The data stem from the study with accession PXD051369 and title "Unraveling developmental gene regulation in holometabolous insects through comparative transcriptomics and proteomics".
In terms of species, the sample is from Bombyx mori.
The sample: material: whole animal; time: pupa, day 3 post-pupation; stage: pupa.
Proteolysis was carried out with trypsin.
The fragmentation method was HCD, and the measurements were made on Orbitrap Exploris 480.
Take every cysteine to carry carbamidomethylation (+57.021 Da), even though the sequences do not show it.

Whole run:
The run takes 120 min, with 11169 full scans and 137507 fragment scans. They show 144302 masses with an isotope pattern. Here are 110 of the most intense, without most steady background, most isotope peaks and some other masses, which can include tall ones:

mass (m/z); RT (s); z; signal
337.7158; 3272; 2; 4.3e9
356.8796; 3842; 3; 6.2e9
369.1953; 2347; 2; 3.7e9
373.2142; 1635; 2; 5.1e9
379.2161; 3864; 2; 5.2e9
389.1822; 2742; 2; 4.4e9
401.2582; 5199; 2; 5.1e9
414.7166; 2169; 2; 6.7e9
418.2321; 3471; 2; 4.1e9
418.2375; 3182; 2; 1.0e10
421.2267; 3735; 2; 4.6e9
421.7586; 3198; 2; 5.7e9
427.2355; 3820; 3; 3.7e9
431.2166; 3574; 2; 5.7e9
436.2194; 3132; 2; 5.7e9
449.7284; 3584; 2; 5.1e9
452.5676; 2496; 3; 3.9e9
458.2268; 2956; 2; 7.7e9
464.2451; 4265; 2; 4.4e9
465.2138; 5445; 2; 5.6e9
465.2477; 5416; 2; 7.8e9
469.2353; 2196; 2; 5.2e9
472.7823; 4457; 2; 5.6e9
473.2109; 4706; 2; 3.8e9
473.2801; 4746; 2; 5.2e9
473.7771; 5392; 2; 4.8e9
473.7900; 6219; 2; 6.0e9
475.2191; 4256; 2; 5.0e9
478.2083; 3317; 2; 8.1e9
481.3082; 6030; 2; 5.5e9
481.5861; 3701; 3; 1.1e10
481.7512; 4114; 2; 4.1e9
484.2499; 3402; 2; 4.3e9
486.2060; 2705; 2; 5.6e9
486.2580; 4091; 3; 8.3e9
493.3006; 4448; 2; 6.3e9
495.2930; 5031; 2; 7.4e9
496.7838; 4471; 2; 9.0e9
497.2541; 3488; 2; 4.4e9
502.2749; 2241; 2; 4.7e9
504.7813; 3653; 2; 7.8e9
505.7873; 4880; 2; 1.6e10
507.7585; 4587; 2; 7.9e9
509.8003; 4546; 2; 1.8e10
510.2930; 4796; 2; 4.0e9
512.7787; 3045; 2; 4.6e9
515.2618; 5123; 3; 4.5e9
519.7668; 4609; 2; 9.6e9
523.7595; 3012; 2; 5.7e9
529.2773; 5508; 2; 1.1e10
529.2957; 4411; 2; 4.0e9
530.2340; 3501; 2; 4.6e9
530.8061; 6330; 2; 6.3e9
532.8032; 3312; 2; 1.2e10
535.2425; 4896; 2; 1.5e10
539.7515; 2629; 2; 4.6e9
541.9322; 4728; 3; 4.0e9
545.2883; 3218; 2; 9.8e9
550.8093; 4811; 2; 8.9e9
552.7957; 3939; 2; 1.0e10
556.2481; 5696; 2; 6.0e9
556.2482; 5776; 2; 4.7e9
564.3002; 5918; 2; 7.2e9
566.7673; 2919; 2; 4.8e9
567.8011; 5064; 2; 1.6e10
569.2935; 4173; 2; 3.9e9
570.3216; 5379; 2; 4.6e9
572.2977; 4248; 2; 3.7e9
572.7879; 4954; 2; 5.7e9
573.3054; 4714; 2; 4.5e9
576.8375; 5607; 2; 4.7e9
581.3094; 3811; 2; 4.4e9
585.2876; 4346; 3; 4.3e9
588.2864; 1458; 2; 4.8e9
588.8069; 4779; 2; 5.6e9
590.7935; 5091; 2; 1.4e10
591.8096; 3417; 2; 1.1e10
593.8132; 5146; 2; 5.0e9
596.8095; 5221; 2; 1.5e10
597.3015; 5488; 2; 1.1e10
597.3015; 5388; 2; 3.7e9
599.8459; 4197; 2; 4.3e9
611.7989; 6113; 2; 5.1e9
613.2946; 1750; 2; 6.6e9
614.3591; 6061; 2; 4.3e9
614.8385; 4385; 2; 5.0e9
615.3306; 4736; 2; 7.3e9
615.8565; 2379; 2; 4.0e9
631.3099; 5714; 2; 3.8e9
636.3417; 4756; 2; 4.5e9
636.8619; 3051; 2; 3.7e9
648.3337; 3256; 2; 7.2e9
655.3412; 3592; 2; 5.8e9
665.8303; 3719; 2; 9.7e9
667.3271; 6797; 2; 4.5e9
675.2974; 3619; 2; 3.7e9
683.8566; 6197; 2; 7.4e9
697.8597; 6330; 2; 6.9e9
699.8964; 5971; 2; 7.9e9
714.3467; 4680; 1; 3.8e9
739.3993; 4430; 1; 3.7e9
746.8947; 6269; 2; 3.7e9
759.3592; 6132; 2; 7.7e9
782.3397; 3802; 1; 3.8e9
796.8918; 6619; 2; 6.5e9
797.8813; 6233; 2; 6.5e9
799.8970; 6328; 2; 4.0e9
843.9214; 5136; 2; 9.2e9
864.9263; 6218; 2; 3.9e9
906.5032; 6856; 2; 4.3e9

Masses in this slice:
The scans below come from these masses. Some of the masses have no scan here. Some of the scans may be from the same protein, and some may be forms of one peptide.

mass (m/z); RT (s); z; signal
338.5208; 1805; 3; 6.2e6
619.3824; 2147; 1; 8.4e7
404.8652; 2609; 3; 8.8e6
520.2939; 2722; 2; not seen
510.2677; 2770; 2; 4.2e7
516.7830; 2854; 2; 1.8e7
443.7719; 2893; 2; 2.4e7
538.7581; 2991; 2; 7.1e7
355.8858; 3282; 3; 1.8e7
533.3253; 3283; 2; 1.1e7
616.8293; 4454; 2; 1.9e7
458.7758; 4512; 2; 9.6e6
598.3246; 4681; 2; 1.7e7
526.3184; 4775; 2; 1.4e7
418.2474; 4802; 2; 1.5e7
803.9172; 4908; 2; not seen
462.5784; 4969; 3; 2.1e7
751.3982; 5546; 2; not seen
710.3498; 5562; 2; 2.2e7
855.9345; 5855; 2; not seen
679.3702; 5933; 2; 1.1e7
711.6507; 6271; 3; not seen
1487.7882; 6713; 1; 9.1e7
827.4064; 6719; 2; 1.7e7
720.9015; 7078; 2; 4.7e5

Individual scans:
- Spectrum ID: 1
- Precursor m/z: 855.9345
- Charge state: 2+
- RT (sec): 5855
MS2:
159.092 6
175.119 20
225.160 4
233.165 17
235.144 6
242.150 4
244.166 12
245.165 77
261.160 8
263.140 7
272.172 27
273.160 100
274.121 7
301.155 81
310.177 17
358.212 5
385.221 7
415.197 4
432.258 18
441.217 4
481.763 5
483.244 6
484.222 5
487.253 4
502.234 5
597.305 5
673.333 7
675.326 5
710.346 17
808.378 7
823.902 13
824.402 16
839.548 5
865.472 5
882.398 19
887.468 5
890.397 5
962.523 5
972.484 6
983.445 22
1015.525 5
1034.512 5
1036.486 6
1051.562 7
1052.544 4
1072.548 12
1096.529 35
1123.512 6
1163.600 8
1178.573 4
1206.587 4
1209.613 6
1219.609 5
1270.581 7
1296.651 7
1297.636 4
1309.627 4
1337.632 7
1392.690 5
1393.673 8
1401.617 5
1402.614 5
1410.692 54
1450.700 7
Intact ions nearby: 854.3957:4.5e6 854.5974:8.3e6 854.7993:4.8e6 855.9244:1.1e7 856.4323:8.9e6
Peptide call: IFSGSFGGATLWENPK [90%]
From: Ribosome biogenesis protein BRX1 homolog (101739640, A0A8R2AM73)
Labelled peaks: immonium W (159.09), a2 (233.17), y2 (244.17), b2 (261.16), y3 (358.21), y4 (487.25), y5 (673.33), b9 (824.40), y7 (887.47), y9 (1015.53), y10 (1072.55), b12-H2O (1206.59), y11 (1219.61), y14 (1450.70)
Looks chimeric with: RLDM[+15.9949]FELDSFMYK/2 at m/z 855.90, with y2 (310.18), b3 (385.22), y3 (441.22), b8 (1036.49), b9 (1123.51), b10 (1270.58), b11 (1401.62)

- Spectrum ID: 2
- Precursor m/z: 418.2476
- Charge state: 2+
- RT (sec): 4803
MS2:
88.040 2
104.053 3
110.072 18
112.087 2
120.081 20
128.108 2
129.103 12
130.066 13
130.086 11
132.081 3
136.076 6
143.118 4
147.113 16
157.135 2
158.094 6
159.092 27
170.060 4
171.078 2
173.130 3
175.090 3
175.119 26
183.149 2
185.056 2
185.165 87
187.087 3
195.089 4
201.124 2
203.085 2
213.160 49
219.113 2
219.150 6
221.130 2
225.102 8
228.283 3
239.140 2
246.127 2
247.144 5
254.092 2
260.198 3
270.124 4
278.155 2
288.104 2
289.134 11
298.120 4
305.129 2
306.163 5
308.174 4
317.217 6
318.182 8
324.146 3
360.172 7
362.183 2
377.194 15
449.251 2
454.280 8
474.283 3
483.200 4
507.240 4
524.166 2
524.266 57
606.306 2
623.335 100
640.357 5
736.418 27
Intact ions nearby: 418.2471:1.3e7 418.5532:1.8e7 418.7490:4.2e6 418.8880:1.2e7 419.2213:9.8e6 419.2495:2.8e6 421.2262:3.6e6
Peptide call: VLVFAMR [99%]
From: Ribosome biogenesis protein BRX1 homolog (101739640, A0A8R2AM73)
Labelled peaks: immonium M (104.05), immonium R-NH3 (112.09), immonium F (120.08), y1-NH3 (158.09), int AM-CO (175.09), y1 (175.12), a2 (185.17), int AM (203.09), b2 (213.16), int FA (219.11), int VF-CO (219.15), int VF (247.14), y2-NH3 (289.13), y2 (306.16), int VFA (318.18), y3-NH3 (360.17), y3 (377.19), y4-NH3 (507.24), y4 (524.27), y5-NH3 (606.31), y5 (623.34), y6 (736.42)

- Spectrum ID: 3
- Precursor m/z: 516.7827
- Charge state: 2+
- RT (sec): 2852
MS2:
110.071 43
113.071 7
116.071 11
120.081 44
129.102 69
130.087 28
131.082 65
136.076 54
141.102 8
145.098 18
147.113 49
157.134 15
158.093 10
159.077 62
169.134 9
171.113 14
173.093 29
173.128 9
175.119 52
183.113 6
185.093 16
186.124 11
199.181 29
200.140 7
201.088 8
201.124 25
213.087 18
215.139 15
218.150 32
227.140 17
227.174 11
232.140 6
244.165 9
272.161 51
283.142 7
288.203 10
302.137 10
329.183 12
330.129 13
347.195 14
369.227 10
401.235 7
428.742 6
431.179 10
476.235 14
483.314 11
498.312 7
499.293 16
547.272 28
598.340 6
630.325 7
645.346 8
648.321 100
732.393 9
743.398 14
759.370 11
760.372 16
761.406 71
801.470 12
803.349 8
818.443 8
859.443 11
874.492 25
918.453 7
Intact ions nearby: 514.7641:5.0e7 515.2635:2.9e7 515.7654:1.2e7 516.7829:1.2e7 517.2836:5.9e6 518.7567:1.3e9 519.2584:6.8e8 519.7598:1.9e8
Peptide call: SALLTAEEAK [99%]
From: Glutaredoxin-related protein 5, mitochondrial (A0A8R1WI93)
Labelled peaks: y1-H2O (129.10), y1-NH3 (130.09), a2 (131.08), int TA-CO (145.10), y1 (147.11), b2 (159.08), int TA (173.09), int LL-CO (199.18), y2-H2O (200.14), int AE (201.09), y2-NH3 (201.12), int LT (215.14), y2 (218.15), int LL (227.17), a3 (244.17), b3 (272.16), int TAE (302.14), y3-H2O (329.18), int AEE (330.13), y3 (347.20), y8-H2O++ (428.74), int TAEE (431.18), y4 (476.24), y5 (547.27), y6 (648.32), y7-H2O (743.40), y7 (761.41), y8 (874.49)

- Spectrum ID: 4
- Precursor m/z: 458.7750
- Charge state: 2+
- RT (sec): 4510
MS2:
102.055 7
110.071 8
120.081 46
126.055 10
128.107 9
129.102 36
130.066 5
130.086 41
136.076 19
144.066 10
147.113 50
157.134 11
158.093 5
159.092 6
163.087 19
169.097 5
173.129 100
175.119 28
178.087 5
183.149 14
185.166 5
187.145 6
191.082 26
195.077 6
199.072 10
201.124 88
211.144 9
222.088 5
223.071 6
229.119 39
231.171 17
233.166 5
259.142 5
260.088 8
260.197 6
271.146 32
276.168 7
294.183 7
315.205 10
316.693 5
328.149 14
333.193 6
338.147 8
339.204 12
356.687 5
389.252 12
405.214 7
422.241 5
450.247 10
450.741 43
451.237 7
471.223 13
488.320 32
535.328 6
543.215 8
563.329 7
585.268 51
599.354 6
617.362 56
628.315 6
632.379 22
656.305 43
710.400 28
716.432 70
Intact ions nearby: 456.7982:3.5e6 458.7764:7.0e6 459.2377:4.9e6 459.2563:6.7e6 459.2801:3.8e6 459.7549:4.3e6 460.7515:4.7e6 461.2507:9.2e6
Peptide call: SLVEVLTR [90%]
From: GPI transamidase component PIG-T (A0A8R1WKK8)
Labelled peaks: immonium E (102.06), y1-NH3 (158.09), a2 (173.13), y1 (175.12), b2 (201.12), y2-NH3 (259.14), y2 (276.17), y3 (389.25), y4 (488.32), y5-H2O (599.35), y5 (617.36), y6 (716.43)

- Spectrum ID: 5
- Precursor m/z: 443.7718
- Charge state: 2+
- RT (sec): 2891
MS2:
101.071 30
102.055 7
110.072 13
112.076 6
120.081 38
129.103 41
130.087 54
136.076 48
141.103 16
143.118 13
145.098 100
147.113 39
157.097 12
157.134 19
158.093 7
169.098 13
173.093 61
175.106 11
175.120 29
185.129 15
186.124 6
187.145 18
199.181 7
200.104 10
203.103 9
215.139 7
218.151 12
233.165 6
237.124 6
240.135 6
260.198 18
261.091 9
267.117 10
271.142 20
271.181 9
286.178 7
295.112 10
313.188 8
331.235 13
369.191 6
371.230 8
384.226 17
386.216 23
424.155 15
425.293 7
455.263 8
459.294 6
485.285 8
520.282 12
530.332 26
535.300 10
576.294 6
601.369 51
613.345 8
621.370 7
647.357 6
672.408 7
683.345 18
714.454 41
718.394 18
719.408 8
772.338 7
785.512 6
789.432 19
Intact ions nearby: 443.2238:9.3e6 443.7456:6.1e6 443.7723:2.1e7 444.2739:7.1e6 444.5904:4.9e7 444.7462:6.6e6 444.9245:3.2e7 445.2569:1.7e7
Peptide call: TALAAQLAK [99%]
From: Vesicle-fusing ATPase (A0A8R2R957)
Labelled peaks: immonium Q (101.07), y1-H2O (129.10), y1-NH3 (130.09), a2 (145.10), y1 (147.11), b2 (173.09), y2 (218.15), int AAQ (271.14), b3 (286.18), int AQL (313.19), y3 (331.24), int LAAQ (384.23), y4 (459.29), y5 (530.33), y6 (601.37), y7 (714.45)

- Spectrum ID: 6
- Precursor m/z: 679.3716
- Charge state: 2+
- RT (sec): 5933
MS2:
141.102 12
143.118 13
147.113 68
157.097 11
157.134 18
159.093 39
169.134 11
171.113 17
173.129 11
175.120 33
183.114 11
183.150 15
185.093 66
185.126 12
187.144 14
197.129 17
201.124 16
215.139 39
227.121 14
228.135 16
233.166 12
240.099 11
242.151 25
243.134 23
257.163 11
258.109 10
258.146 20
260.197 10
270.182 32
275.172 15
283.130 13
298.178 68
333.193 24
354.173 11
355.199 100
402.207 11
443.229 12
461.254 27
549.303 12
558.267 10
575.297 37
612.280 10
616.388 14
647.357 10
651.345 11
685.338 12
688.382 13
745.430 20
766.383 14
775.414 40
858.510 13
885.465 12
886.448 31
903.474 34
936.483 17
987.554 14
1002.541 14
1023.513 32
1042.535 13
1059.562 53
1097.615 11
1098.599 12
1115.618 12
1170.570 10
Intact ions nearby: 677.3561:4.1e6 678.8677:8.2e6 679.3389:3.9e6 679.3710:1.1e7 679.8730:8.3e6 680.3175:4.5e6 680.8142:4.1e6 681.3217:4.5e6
Peptide call: IEQEIEGLLWK [95%]
From: a variant or close relative of guanylate cyclase (A0A8R2LZX6)
Labelled peaks: y1 (147.11), immonium W (159.09), a2 (215.14), b2 (243.13), y2 (333.19), b3-NH3 (354.17), y9-H2O++ (549.30), y5 (616.39), y6 (745.43), y7 (858.51), y8 (987.55), y9-H2O (1097.62), y9-NH3 (1098.60), y9 (1115.62)

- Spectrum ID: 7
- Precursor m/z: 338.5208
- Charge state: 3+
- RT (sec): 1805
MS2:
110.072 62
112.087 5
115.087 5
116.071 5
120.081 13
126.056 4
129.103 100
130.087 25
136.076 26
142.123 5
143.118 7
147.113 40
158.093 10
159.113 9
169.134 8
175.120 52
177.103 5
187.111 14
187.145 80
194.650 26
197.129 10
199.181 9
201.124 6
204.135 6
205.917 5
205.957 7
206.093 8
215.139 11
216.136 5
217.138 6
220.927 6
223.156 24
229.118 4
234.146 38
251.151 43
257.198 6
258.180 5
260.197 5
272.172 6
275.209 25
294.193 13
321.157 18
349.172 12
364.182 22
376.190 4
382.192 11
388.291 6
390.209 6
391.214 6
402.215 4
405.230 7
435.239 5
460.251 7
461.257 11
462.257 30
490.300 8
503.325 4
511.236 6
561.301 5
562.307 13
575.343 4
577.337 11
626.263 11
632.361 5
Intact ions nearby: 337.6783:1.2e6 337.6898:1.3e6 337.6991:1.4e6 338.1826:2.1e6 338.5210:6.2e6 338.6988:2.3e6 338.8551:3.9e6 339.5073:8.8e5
Peptide call: HLMEDIKK [99%]
From: Ribosome biogenesis protein BRX1 homolog (101739640, A0A8R2AM73)
Labelled peaks: immonium H (110.07), y1-H2O (129.10), y1-NH3 (130.09), y1 (147.11), y3++ (194.65), a2 (223.16), b2 (251.15), y2-H2O (257.20), y2-NH3 (258.18), y2 (275.21), b3-H2O (364.18), b3 (382.19), y3 (388.29), y4 (503.33), b4 (511.24), b5 (626.26), y5 (632.36)

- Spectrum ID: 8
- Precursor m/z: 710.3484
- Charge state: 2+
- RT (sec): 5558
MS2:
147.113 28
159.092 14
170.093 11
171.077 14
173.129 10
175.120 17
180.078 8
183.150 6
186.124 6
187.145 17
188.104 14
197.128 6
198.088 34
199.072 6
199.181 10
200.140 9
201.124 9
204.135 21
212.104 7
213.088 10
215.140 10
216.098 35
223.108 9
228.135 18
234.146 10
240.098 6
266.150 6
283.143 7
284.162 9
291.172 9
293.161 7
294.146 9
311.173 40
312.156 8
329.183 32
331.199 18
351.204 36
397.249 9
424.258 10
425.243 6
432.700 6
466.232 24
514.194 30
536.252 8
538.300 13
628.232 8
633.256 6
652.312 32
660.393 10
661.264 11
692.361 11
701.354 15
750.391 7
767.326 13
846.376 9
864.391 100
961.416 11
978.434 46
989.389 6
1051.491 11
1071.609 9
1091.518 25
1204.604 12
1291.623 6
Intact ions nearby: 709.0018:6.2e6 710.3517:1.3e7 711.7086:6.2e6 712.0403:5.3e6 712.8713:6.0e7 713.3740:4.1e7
Peptide call: QSIINPDWDFGK [99%]
From: Vesicle-fusing ATPase (A0A8R2R957)
Labelled peaks: y1 (147.11), immonium W (159.09), int SI-CO (173.13), y2-H2O (186.12), a2 (188.10), b2-H2O (198.09), b2-NH3 (199.07), int IN-CO (200.14), int SI (201.12), y2 (204.14), int NP (212.10), int PD (213.09), b2 (216.10), int IN (228.14), b3-H2O (311.17), b3-NH3 (312.16), b3 (329.18), y3 (351.20), b4-H2O (424.26), b4-NH3 (425.24), y7++ (432.70), y4 (466.23), int PDWD (514.19), b5-H2O (538.30), y5 (652.31), int PDWDF (661.26), y7-H2O (846.38), y7 (864.39), y8-NH3 (961.42), y8 (978.43), b9-H2O (1051.49), y9 (1091.52), y10 (1204.60)

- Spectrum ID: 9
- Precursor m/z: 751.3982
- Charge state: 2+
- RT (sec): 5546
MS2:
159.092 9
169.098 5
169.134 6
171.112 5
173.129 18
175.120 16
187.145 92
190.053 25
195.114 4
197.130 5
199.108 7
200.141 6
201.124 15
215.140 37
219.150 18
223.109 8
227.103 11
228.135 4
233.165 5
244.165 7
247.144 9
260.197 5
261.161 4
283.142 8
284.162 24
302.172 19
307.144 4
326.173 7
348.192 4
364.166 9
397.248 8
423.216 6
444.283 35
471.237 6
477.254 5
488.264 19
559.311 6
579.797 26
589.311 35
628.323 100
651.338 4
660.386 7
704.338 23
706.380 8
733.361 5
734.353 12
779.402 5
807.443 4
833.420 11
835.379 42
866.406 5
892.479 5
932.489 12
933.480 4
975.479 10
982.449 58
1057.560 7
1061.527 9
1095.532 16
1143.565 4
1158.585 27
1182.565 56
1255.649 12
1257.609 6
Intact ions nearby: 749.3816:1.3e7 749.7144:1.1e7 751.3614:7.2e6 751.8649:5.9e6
Peptide call: VFPPEVVEQLGCK [90%]
From: Vesicle-fusing ATPase (A0A8R2R957)
Labelled peaks: a2 (219.15), b2 (247.14), y2 (307.14), int PEV (326.17), y3 (364.17), y4 (477.25), y10++ (579.80), y11++ (628.32), int PPEVVE (651.34), y6 (734.35), y7 (833.42), y8 (932.49), y9 (1061.53), y10 (1158.59), y11 (1255.65)

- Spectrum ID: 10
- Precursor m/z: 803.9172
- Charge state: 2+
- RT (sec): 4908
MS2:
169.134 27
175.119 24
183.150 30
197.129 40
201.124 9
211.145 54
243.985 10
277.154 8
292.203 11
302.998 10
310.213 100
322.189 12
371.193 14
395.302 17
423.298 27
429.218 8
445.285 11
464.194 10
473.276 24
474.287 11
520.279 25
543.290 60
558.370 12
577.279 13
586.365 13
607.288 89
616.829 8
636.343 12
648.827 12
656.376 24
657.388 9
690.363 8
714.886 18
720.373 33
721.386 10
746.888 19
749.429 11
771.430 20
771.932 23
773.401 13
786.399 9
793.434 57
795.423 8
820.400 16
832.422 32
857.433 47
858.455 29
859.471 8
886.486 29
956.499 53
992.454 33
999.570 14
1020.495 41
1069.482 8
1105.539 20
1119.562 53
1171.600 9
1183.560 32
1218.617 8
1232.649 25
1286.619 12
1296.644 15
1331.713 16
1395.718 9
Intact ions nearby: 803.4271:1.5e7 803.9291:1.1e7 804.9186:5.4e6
Peptide call: LSSTLICPNTPEFK [90%]
From: guanylate cyclase (A0A8R2LZX6)
Labelled peaks: b2 (201.12), y2-NH3 (277.15), b4-H2O (371.19), y4 (520.28), y7 (832.42), y8 (992.45), y9 (1105.54), y10 (1218.62)
Looks chimeric with: LPVLYYHIPSM[+15.9949]TR/2 at m/z 803.43, with y1 (175.12), b2 (211.15), b3 (310.21), b4 (423.30), b5 (586.37), y5 (607.29), y6 (720.37), b6 (749.43), y7 (857.43), b7 (886.49), b8 (999.57), y8 (1020.50), y9 (1183.56), y10 (1296.64), y11 (1395.72)

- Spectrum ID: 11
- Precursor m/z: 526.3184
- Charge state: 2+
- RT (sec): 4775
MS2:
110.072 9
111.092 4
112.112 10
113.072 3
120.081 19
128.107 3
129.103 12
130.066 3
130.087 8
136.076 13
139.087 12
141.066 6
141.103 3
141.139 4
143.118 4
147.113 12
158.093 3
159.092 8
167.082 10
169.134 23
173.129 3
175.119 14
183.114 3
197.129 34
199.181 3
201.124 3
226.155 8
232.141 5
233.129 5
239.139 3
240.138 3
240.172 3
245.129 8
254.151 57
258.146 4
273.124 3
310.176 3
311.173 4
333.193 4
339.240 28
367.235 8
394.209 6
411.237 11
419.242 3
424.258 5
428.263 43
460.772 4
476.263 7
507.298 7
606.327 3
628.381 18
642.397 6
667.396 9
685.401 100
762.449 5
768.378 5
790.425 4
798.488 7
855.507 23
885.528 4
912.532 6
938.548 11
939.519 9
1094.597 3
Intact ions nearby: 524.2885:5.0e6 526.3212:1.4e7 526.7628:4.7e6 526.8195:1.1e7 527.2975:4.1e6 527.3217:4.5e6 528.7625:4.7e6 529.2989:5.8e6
Peptide call: unknown

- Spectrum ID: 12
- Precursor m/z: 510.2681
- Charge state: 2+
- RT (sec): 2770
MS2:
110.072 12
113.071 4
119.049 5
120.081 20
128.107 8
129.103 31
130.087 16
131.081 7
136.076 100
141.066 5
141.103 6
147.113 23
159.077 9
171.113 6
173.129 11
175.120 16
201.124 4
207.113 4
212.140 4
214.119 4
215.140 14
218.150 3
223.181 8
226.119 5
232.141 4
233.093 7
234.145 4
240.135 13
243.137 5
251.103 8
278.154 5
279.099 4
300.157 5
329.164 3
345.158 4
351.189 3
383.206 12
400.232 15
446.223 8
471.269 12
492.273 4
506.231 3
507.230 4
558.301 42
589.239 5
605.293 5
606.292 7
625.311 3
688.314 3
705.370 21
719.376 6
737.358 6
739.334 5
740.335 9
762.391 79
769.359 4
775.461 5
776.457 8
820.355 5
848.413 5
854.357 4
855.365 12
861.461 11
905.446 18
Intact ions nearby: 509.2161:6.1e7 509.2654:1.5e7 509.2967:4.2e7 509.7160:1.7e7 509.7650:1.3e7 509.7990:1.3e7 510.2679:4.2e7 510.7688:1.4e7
Peptide call: GTVGFSAPQR [99%]
From: Vesicle-fusing ATPase (A0A8R2R957)
Labelled peaks: immonium F (120.08), a2 (131.08), b2-H2O (141.07), b2 (159.08), y1 (175.12), b3-H2O (240.14), y3-NH3 (383.21), y3 (400.23), y4 (471.27), y5 (558.30), y6 (705.37), y7 (762.39), y8 (861.46)

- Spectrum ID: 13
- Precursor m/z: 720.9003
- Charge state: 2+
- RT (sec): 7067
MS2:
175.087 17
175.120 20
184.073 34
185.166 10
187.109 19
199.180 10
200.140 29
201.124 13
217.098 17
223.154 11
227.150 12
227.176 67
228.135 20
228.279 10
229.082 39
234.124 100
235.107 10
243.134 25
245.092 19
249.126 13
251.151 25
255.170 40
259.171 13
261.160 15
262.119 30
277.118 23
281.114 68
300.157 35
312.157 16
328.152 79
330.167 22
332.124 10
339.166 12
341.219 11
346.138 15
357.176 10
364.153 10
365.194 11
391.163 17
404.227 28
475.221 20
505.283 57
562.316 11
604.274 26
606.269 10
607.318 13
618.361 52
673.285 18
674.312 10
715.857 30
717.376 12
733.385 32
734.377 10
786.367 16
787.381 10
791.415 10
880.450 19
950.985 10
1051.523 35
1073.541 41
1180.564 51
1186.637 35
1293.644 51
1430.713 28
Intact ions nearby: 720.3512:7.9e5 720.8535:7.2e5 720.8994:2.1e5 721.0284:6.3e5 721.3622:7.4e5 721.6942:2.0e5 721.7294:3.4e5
Peptide call: none found
Several fragments fit a peptide of similar m/z: NFELNIHLEGNFDLTGATR/3 at m/z 721.02, with y1 (175.12), b2 (262.12), b3 (391.16), y4 (404.23), y6 (618.36), y7 (733.39), y8 (880.45), y10 (1051.52), y11 (1180.56), y12 (1293.64)

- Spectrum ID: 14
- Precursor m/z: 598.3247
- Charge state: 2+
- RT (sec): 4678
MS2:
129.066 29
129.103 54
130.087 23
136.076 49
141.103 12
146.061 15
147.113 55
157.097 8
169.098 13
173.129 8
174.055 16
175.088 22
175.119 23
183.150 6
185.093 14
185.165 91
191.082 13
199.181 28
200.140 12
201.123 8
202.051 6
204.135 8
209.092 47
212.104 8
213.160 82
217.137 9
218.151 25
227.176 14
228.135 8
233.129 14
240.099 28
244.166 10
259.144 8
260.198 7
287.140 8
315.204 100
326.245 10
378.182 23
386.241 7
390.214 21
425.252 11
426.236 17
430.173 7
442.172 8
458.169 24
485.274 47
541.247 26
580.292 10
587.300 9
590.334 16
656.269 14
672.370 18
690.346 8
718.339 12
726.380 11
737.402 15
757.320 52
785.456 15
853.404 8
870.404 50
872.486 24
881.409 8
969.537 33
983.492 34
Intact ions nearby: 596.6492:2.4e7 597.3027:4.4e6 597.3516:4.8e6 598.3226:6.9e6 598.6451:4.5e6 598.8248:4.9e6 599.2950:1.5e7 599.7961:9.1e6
Peptide call: VLILTDYCAK [99%]
From: guanylate cyclase (A0A8R2LZX6)
Labelled peaks: y1-H2O (129.10), y1-NH3 (130.09), immonium Y (136.08), y1 (147.11), a2 (185.17), y2-H2O (200.14), y2-NH3 (201.12), b2 (213.16), y2 (218.15), b3 (326.25), y3 (378.18), y4 (541.25), y5 (656.27), y6 (757.32), y7 (870.40), y8 (983.49)

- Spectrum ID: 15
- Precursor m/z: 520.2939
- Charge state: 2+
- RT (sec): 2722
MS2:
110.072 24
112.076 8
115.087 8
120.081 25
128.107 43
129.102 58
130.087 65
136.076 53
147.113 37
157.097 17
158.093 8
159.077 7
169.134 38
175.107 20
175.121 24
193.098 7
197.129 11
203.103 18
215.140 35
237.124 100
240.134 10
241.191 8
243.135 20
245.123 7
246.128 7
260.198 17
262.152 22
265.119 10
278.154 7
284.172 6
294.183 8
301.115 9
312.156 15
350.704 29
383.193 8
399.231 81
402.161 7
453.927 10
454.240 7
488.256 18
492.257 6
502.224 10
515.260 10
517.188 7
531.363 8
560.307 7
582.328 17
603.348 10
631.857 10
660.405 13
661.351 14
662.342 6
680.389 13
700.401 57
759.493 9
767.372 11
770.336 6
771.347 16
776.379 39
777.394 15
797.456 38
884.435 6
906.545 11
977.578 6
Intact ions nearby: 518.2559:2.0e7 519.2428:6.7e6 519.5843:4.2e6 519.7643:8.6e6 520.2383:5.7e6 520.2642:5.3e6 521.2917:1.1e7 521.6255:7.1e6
Peptide call: LEPPGVQATK [90%]
From: guanylate cyclase (A0A8R2LZX6)
Labelled peaks: y1-H2O (129.10), y1-NH3 (130.09), y1 (147.11), a2 (215.14), b2 (243.14), y7++ (350.70), y8++ (399.23), y6 (603.35), y7 (700.40), y8 (797.46)
Looks chimeric with: TTPVDAAFVEKQKK/3 at m/z 521.29, with b2 (203.10), y4 (531.36), y5 (660.41), y7 (906.55), y8 (977.58)

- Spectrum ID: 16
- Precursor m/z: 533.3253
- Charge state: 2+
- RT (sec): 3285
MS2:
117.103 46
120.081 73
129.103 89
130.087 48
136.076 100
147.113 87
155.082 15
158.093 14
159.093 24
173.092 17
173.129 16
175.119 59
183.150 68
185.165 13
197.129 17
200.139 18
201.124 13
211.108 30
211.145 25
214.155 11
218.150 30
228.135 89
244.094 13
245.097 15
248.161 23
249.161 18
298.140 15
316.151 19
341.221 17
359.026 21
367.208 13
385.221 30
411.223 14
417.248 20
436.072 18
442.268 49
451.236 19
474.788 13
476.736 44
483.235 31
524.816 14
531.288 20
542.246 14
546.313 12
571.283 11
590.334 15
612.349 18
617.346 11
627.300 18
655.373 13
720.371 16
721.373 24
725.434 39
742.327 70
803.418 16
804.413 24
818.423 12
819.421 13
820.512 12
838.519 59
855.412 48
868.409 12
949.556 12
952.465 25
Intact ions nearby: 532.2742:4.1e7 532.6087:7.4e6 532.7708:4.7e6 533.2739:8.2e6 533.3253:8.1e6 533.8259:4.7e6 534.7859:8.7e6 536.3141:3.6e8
Peptide call: VQILNIHTK [99%]
From: Vesicle-fusing ATPase (A0A8R2R957)
Labelled peaks: y1-H2O (129.10), y1-NH3 (130.09), y1 (147.11), a2 (200.14), b2-NH3 (211.11), b2 (228.14), y2 (248.16), b3 (341.22), y3-H2O (367.21), y3 (385.22), y8-H2O++ (474.79), p-NH3++ (524.82), y5 (612.35), y6 (725.43), y7-H2O (820.51), y7 (838.52), y8-NH3 (949.56)

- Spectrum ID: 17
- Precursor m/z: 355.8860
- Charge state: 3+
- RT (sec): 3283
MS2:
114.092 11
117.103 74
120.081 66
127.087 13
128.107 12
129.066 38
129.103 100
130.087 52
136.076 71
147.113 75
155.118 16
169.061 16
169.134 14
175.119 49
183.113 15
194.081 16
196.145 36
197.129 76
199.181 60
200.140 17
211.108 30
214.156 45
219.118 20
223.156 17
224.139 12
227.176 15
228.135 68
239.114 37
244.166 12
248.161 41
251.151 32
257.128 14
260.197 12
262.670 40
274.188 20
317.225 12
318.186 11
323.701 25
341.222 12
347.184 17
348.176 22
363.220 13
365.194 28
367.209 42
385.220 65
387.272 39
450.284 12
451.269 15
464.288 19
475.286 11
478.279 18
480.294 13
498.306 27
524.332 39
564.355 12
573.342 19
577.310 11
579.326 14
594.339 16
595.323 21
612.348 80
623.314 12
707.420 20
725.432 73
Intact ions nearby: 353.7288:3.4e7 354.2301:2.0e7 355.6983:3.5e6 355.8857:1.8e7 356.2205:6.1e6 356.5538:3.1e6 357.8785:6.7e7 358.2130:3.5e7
The same neutral mass as scan 16, in a different charge state and at about the same time. Recurring here: that scan's b2, b3, y1, y2, y3, y5 and y6.
Peptide call: VQILNIHTK [99%]
From: Vesicle-fusing ATPase (A0A8R2R957)
Labelled peaks: y1-H2O (129.10), y1-NH3 (130.09), y1 (147.11), a2 (200.14), b2-NH3 (211.11), b2 (228.14), y2 (248.16), b3 (341.22), y6++ (363.22), int NIH (365.19), y3-H2O (367.21), y3 (385.22), b8-H2O++ (451.27), int LNIH (478.28), y4-H2O (480.29), y4 (498.31), y5-H2O (594.34), y5-NH3 (595.32), y5 (612.35), y6-H2O (707.42), y6 (725.43)

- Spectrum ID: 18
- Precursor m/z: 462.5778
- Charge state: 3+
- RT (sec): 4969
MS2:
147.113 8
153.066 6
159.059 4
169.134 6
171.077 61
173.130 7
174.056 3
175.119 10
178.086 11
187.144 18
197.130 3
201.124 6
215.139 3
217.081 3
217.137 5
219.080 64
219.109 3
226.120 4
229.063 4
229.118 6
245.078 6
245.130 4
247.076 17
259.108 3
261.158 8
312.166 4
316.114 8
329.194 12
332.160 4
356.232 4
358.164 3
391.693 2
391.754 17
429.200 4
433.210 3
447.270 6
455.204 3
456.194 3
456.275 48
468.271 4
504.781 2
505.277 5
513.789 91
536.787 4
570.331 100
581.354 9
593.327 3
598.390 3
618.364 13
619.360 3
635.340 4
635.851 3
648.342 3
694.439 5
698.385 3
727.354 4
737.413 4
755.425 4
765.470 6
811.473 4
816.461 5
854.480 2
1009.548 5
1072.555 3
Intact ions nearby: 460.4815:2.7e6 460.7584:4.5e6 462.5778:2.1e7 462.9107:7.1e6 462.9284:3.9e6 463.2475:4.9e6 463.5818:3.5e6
Peptide call: DMIDEALLRPGR [99%]
From: Vesicle-fusing ATPase (A0A8R2R957)
Labelled peaks: y1 (175.12), int ID-CO (201.12), int DE-CO (217.08), int MI-CO (217.14), a2 (219.08), b2-H2O (229.06), int ID (229.12), int DE (245.08), int MI (245.13), b2 (247.08), y3-NH3 (312.17), int DEA (316.11), y3 (329.19), y6++ (356.23), int IDE (358.16), y7++ (391.75), int IDEA (429.20), y8-H2O++ (447.27), y8++ (456.28), y4-NH3 (468.27), y9-H2O++ (504.78), y9-NH3++ (505.28), y9++ (513.79), y10++ (570.33), y5-NH3 (581.35), y11++ (635.85), y6-NH3 (694.44), y7-NH3 (765.47), y9-NH3 (1009.55)

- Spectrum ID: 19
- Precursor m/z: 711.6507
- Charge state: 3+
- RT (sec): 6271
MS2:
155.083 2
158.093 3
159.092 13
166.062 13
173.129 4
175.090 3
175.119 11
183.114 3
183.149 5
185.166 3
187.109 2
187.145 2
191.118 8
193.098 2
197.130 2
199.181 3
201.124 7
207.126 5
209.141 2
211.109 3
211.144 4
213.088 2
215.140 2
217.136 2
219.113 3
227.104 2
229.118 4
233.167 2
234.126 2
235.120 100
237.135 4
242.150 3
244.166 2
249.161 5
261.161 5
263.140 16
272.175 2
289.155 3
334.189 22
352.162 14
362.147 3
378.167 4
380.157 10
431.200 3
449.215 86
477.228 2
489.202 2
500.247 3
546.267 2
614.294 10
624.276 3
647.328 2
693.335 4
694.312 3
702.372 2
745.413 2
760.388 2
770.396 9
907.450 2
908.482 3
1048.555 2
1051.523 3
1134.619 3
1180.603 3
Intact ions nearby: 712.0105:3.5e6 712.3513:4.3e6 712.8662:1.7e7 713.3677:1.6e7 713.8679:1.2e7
Peptide call: MACCAPGFWYQFIHDTK at M+1 [40%]; alternatively VLENACGTDNGGCSHLCLR [10%]
More than one sequence is compatible with the scan.
From: guanylate cyclase (A0A8R2LZX6), if the peptide is right
Labelled peaks, assuming the first: immonium W (159.09), a2 (175.09), y4 (500.25), y6 (760.39), y8 (1051.52)

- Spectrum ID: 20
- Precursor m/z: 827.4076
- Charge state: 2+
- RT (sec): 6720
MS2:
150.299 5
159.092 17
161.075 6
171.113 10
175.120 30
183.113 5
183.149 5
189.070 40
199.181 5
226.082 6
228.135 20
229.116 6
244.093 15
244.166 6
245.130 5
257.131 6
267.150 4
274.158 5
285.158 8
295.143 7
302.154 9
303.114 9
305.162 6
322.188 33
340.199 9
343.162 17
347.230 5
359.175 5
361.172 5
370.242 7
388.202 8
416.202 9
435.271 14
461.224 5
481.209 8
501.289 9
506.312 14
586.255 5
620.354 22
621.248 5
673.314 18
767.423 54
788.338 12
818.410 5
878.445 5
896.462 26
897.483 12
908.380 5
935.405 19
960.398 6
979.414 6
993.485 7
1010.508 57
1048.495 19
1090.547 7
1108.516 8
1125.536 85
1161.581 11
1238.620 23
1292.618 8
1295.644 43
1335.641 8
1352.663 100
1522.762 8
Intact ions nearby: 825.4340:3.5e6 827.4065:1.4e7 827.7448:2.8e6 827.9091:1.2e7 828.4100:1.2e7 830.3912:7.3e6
Peptide call: MGIGGLDNEFNAIFR [99%]
From: Vesicle-fusing ATPase (A0A8R2R957)
Labelled peaks: a2 (161.08), int GI (171.11), y1 (175.12), b2 (189.07), int NE-H2O (226.08), int GIG (228.14), int NE (244.09), a3 (274.16), int GIGG (285.16), b3 (302.15), y2-NH3 (305.16), y2 (322.19), int LDN (343.16), b4 (359.18), a5 (388.20), b5 (416.20), y3 (435.27), y4 (506.31), y5 (620.35), y6 (767.42), p-H2O++ (818.41), y7 (896.46), y8-NH3 (993.49), y8 (1010.51), y9-NH3 (1108.52), y9 (1125.54), y10 (1238.62), y11 (1295.64), y12-NH3 (1335.64), y12 (1352.66), y14 (1522.76)

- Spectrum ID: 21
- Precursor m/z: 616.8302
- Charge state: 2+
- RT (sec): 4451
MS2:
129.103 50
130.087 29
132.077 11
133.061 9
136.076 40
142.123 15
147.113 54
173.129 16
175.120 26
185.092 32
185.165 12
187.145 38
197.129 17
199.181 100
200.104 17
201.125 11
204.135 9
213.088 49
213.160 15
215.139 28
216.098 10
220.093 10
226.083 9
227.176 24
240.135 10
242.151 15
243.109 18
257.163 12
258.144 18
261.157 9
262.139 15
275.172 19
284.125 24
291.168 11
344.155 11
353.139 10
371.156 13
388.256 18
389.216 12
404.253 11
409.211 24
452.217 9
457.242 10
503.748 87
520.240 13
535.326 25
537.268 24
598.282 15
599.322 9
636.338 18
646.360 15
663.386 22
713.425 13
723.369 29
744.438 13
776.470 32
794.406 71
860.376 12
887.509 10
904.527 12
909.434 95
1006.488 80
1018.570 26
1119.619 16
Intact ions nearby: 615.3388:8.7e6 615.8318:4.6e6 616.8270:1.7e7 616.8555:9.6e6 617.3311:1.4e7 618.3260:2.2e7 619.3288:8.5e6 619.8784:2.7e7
Peptide call: LLPDASVQFDK [99%]
From: Vesicle-fusing ATPase (A0A8R2R957)
Labelled peaks: y1-H2O (129.10), y1-NH3 (130.09), y1 (147.11), int PD-CO (185.09), a2 (199.18), int PD (213.09), b2 (227.18), int ASV-H2O (240.14), int ASV (258.14), y2 (262.14), int PDA (284.13), int PDAS (371.16), y3 (409.21), y9++ (503.75), y4-NH3 (520.24), y4 (537.27), int PDASVQ (598.28), y5 (636.34), y6 (723.37), y7 (794.41), y8 (909.43), y9 (1006.49)

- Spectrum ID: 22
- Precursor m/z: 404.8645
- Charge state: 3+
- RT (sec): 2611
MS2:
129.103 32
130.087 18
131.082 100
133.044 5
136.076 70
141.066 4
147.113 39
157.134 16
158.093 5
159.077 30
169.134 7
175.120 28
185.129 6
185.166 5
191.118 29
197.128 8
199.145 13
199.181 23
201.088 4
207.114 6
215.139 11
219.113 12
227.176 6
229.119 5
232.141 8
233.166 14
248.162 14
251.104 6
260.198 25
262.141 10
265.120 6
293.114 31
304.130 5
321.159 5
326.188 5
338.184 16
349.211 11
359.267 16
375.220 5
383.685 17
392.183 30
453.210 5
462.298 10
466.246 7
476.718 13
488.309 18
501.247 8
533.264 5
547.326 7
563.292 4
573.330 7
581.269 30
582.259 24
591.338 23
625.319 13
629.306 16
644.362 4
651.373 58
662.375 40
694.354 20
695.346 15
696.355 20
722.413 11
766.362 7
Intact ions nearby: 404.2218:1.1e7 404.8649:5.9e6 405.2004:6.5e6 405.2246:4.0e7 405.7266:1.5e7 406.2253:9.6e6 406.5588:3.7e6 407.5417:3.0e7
Peptide call: FIGEHQYYR [99%]
From: guanylate cyclase (A0A8R2LZX6)
Labelled peaks: immonium Y (136.08), y1-NH3 (158.09), y1 (175.12), a2 (233.17), y2-NH3 (321.16), y2 (338.18), y5++ (383.69), y7++ (476.72), y3 (501.25), y8++ (533.26), y4 (629.31), y5 (766.36)

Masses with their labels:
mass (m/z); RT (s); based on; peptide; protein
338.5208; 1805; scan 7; HLMEDIKK; Ribosome biogenesis protein BRX1 homolog (A0A8R2AM73)
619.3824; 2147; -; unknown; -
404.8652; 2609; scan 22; FIGEHQYYR; guanylate cyclase (A0A8R2LZX6)
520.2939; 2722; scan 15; LEPPGVQATK; guanylate cyclase (A0A8R2LZX6)
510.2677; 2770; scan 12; GTVGFSAPQR; Vesicle-fusing ATPase (A0A8R2R957)
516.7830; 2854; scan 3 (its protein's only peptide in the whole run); SALLTAEEAK; Glutaredoxin-related protein 5, mitochondrial (A0A8R1WI93) (rests on one peptide)
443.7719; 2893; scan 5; TALAAQLAK; Vesicle-fusing ATPase (A0A8R2R957)
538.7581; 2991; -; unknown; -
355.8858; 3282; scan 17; VQILNIHTK; Vesicle-fusing ATPase (A0A8R2R957)
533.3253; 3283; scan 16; VQILNIHTK; Vesicle-fusing ATPase (A0A8R2R957)
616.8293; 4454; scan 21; LLPDASVQFDK; Vesicle-fusing ATPase (A0A8R2R957)
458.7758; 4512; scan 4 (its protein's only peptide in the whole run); SLVEVLTR; GPI transamidase component PIG-T (A0A8R1WKK8) (rests on one peptide)
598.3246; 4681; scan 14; VLILTDYCAK; guanylate cyclase (A0A8R2LZX6)
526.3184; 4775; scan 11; unknown; -
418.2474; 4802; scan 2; VLVFAMR; Ribosome biogenesis protein BRX1 homolog (A0A8R2AM73)
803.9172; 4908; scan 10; LSSTLICPNTPEFK; guanylate cyclase (A0A8R2LZX6)
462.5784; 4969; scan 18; DMIDEALLRPGR; Vesicle-fusing ATPase (A0A8R2R957)
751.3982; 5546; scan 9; VFPPEVVEQLGCK; Vesicle-fusing ATPase (A0A8R2R957)
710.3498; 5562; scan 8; QSIINPDWDFGK; Vesicle-fusing ATPase (A0A8R2R957)
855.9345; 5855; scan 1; IFSGSFGGATLWENPK; Ribosome biogenesis protein BRX1 homolog (A0A8R2AM73)
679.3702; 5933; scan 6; IEQEIEGLLWK; a variant or close relative of guanylate cyclase (A0A8R2LZX6)
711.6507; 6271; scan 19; MACCAPGFWYQFIHDTK at M+1 (only a guess); guanylate cyclase (A0A8R2LZX6), if the peptide is right
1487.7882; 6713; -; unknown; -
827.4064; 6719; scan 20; MGIGGLDNEFNAIFR; Vesicle-fusing ATPase (A0A8R2R957)
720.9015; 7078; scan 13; unknown; -

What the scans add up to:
- Scans 1, 2 and 7: 3 peptides of Ribosome biogenesis protein BRX1 homolog (101739640, A0A8R2AM73). These scans cover residues 48-54, 62-69 and 229-244 of its 367 residues.
- Scans 5, 8, 9, 12, 16, 17, 18, 20 and 21: 8 peptides of Vesicle-fusing ATPase (A0A8R2R957). These scans cover residues 59-68, 177-187, 206-232, 239-251, 377-388, 404-412 and 550-558 of its 746 residues.
- Scans 6, 10, 14, 15 and 22: 5 peptides of guanylate cyclase (A0A8R2LZX6) or of its close relatives. Scan 19 may belong here too.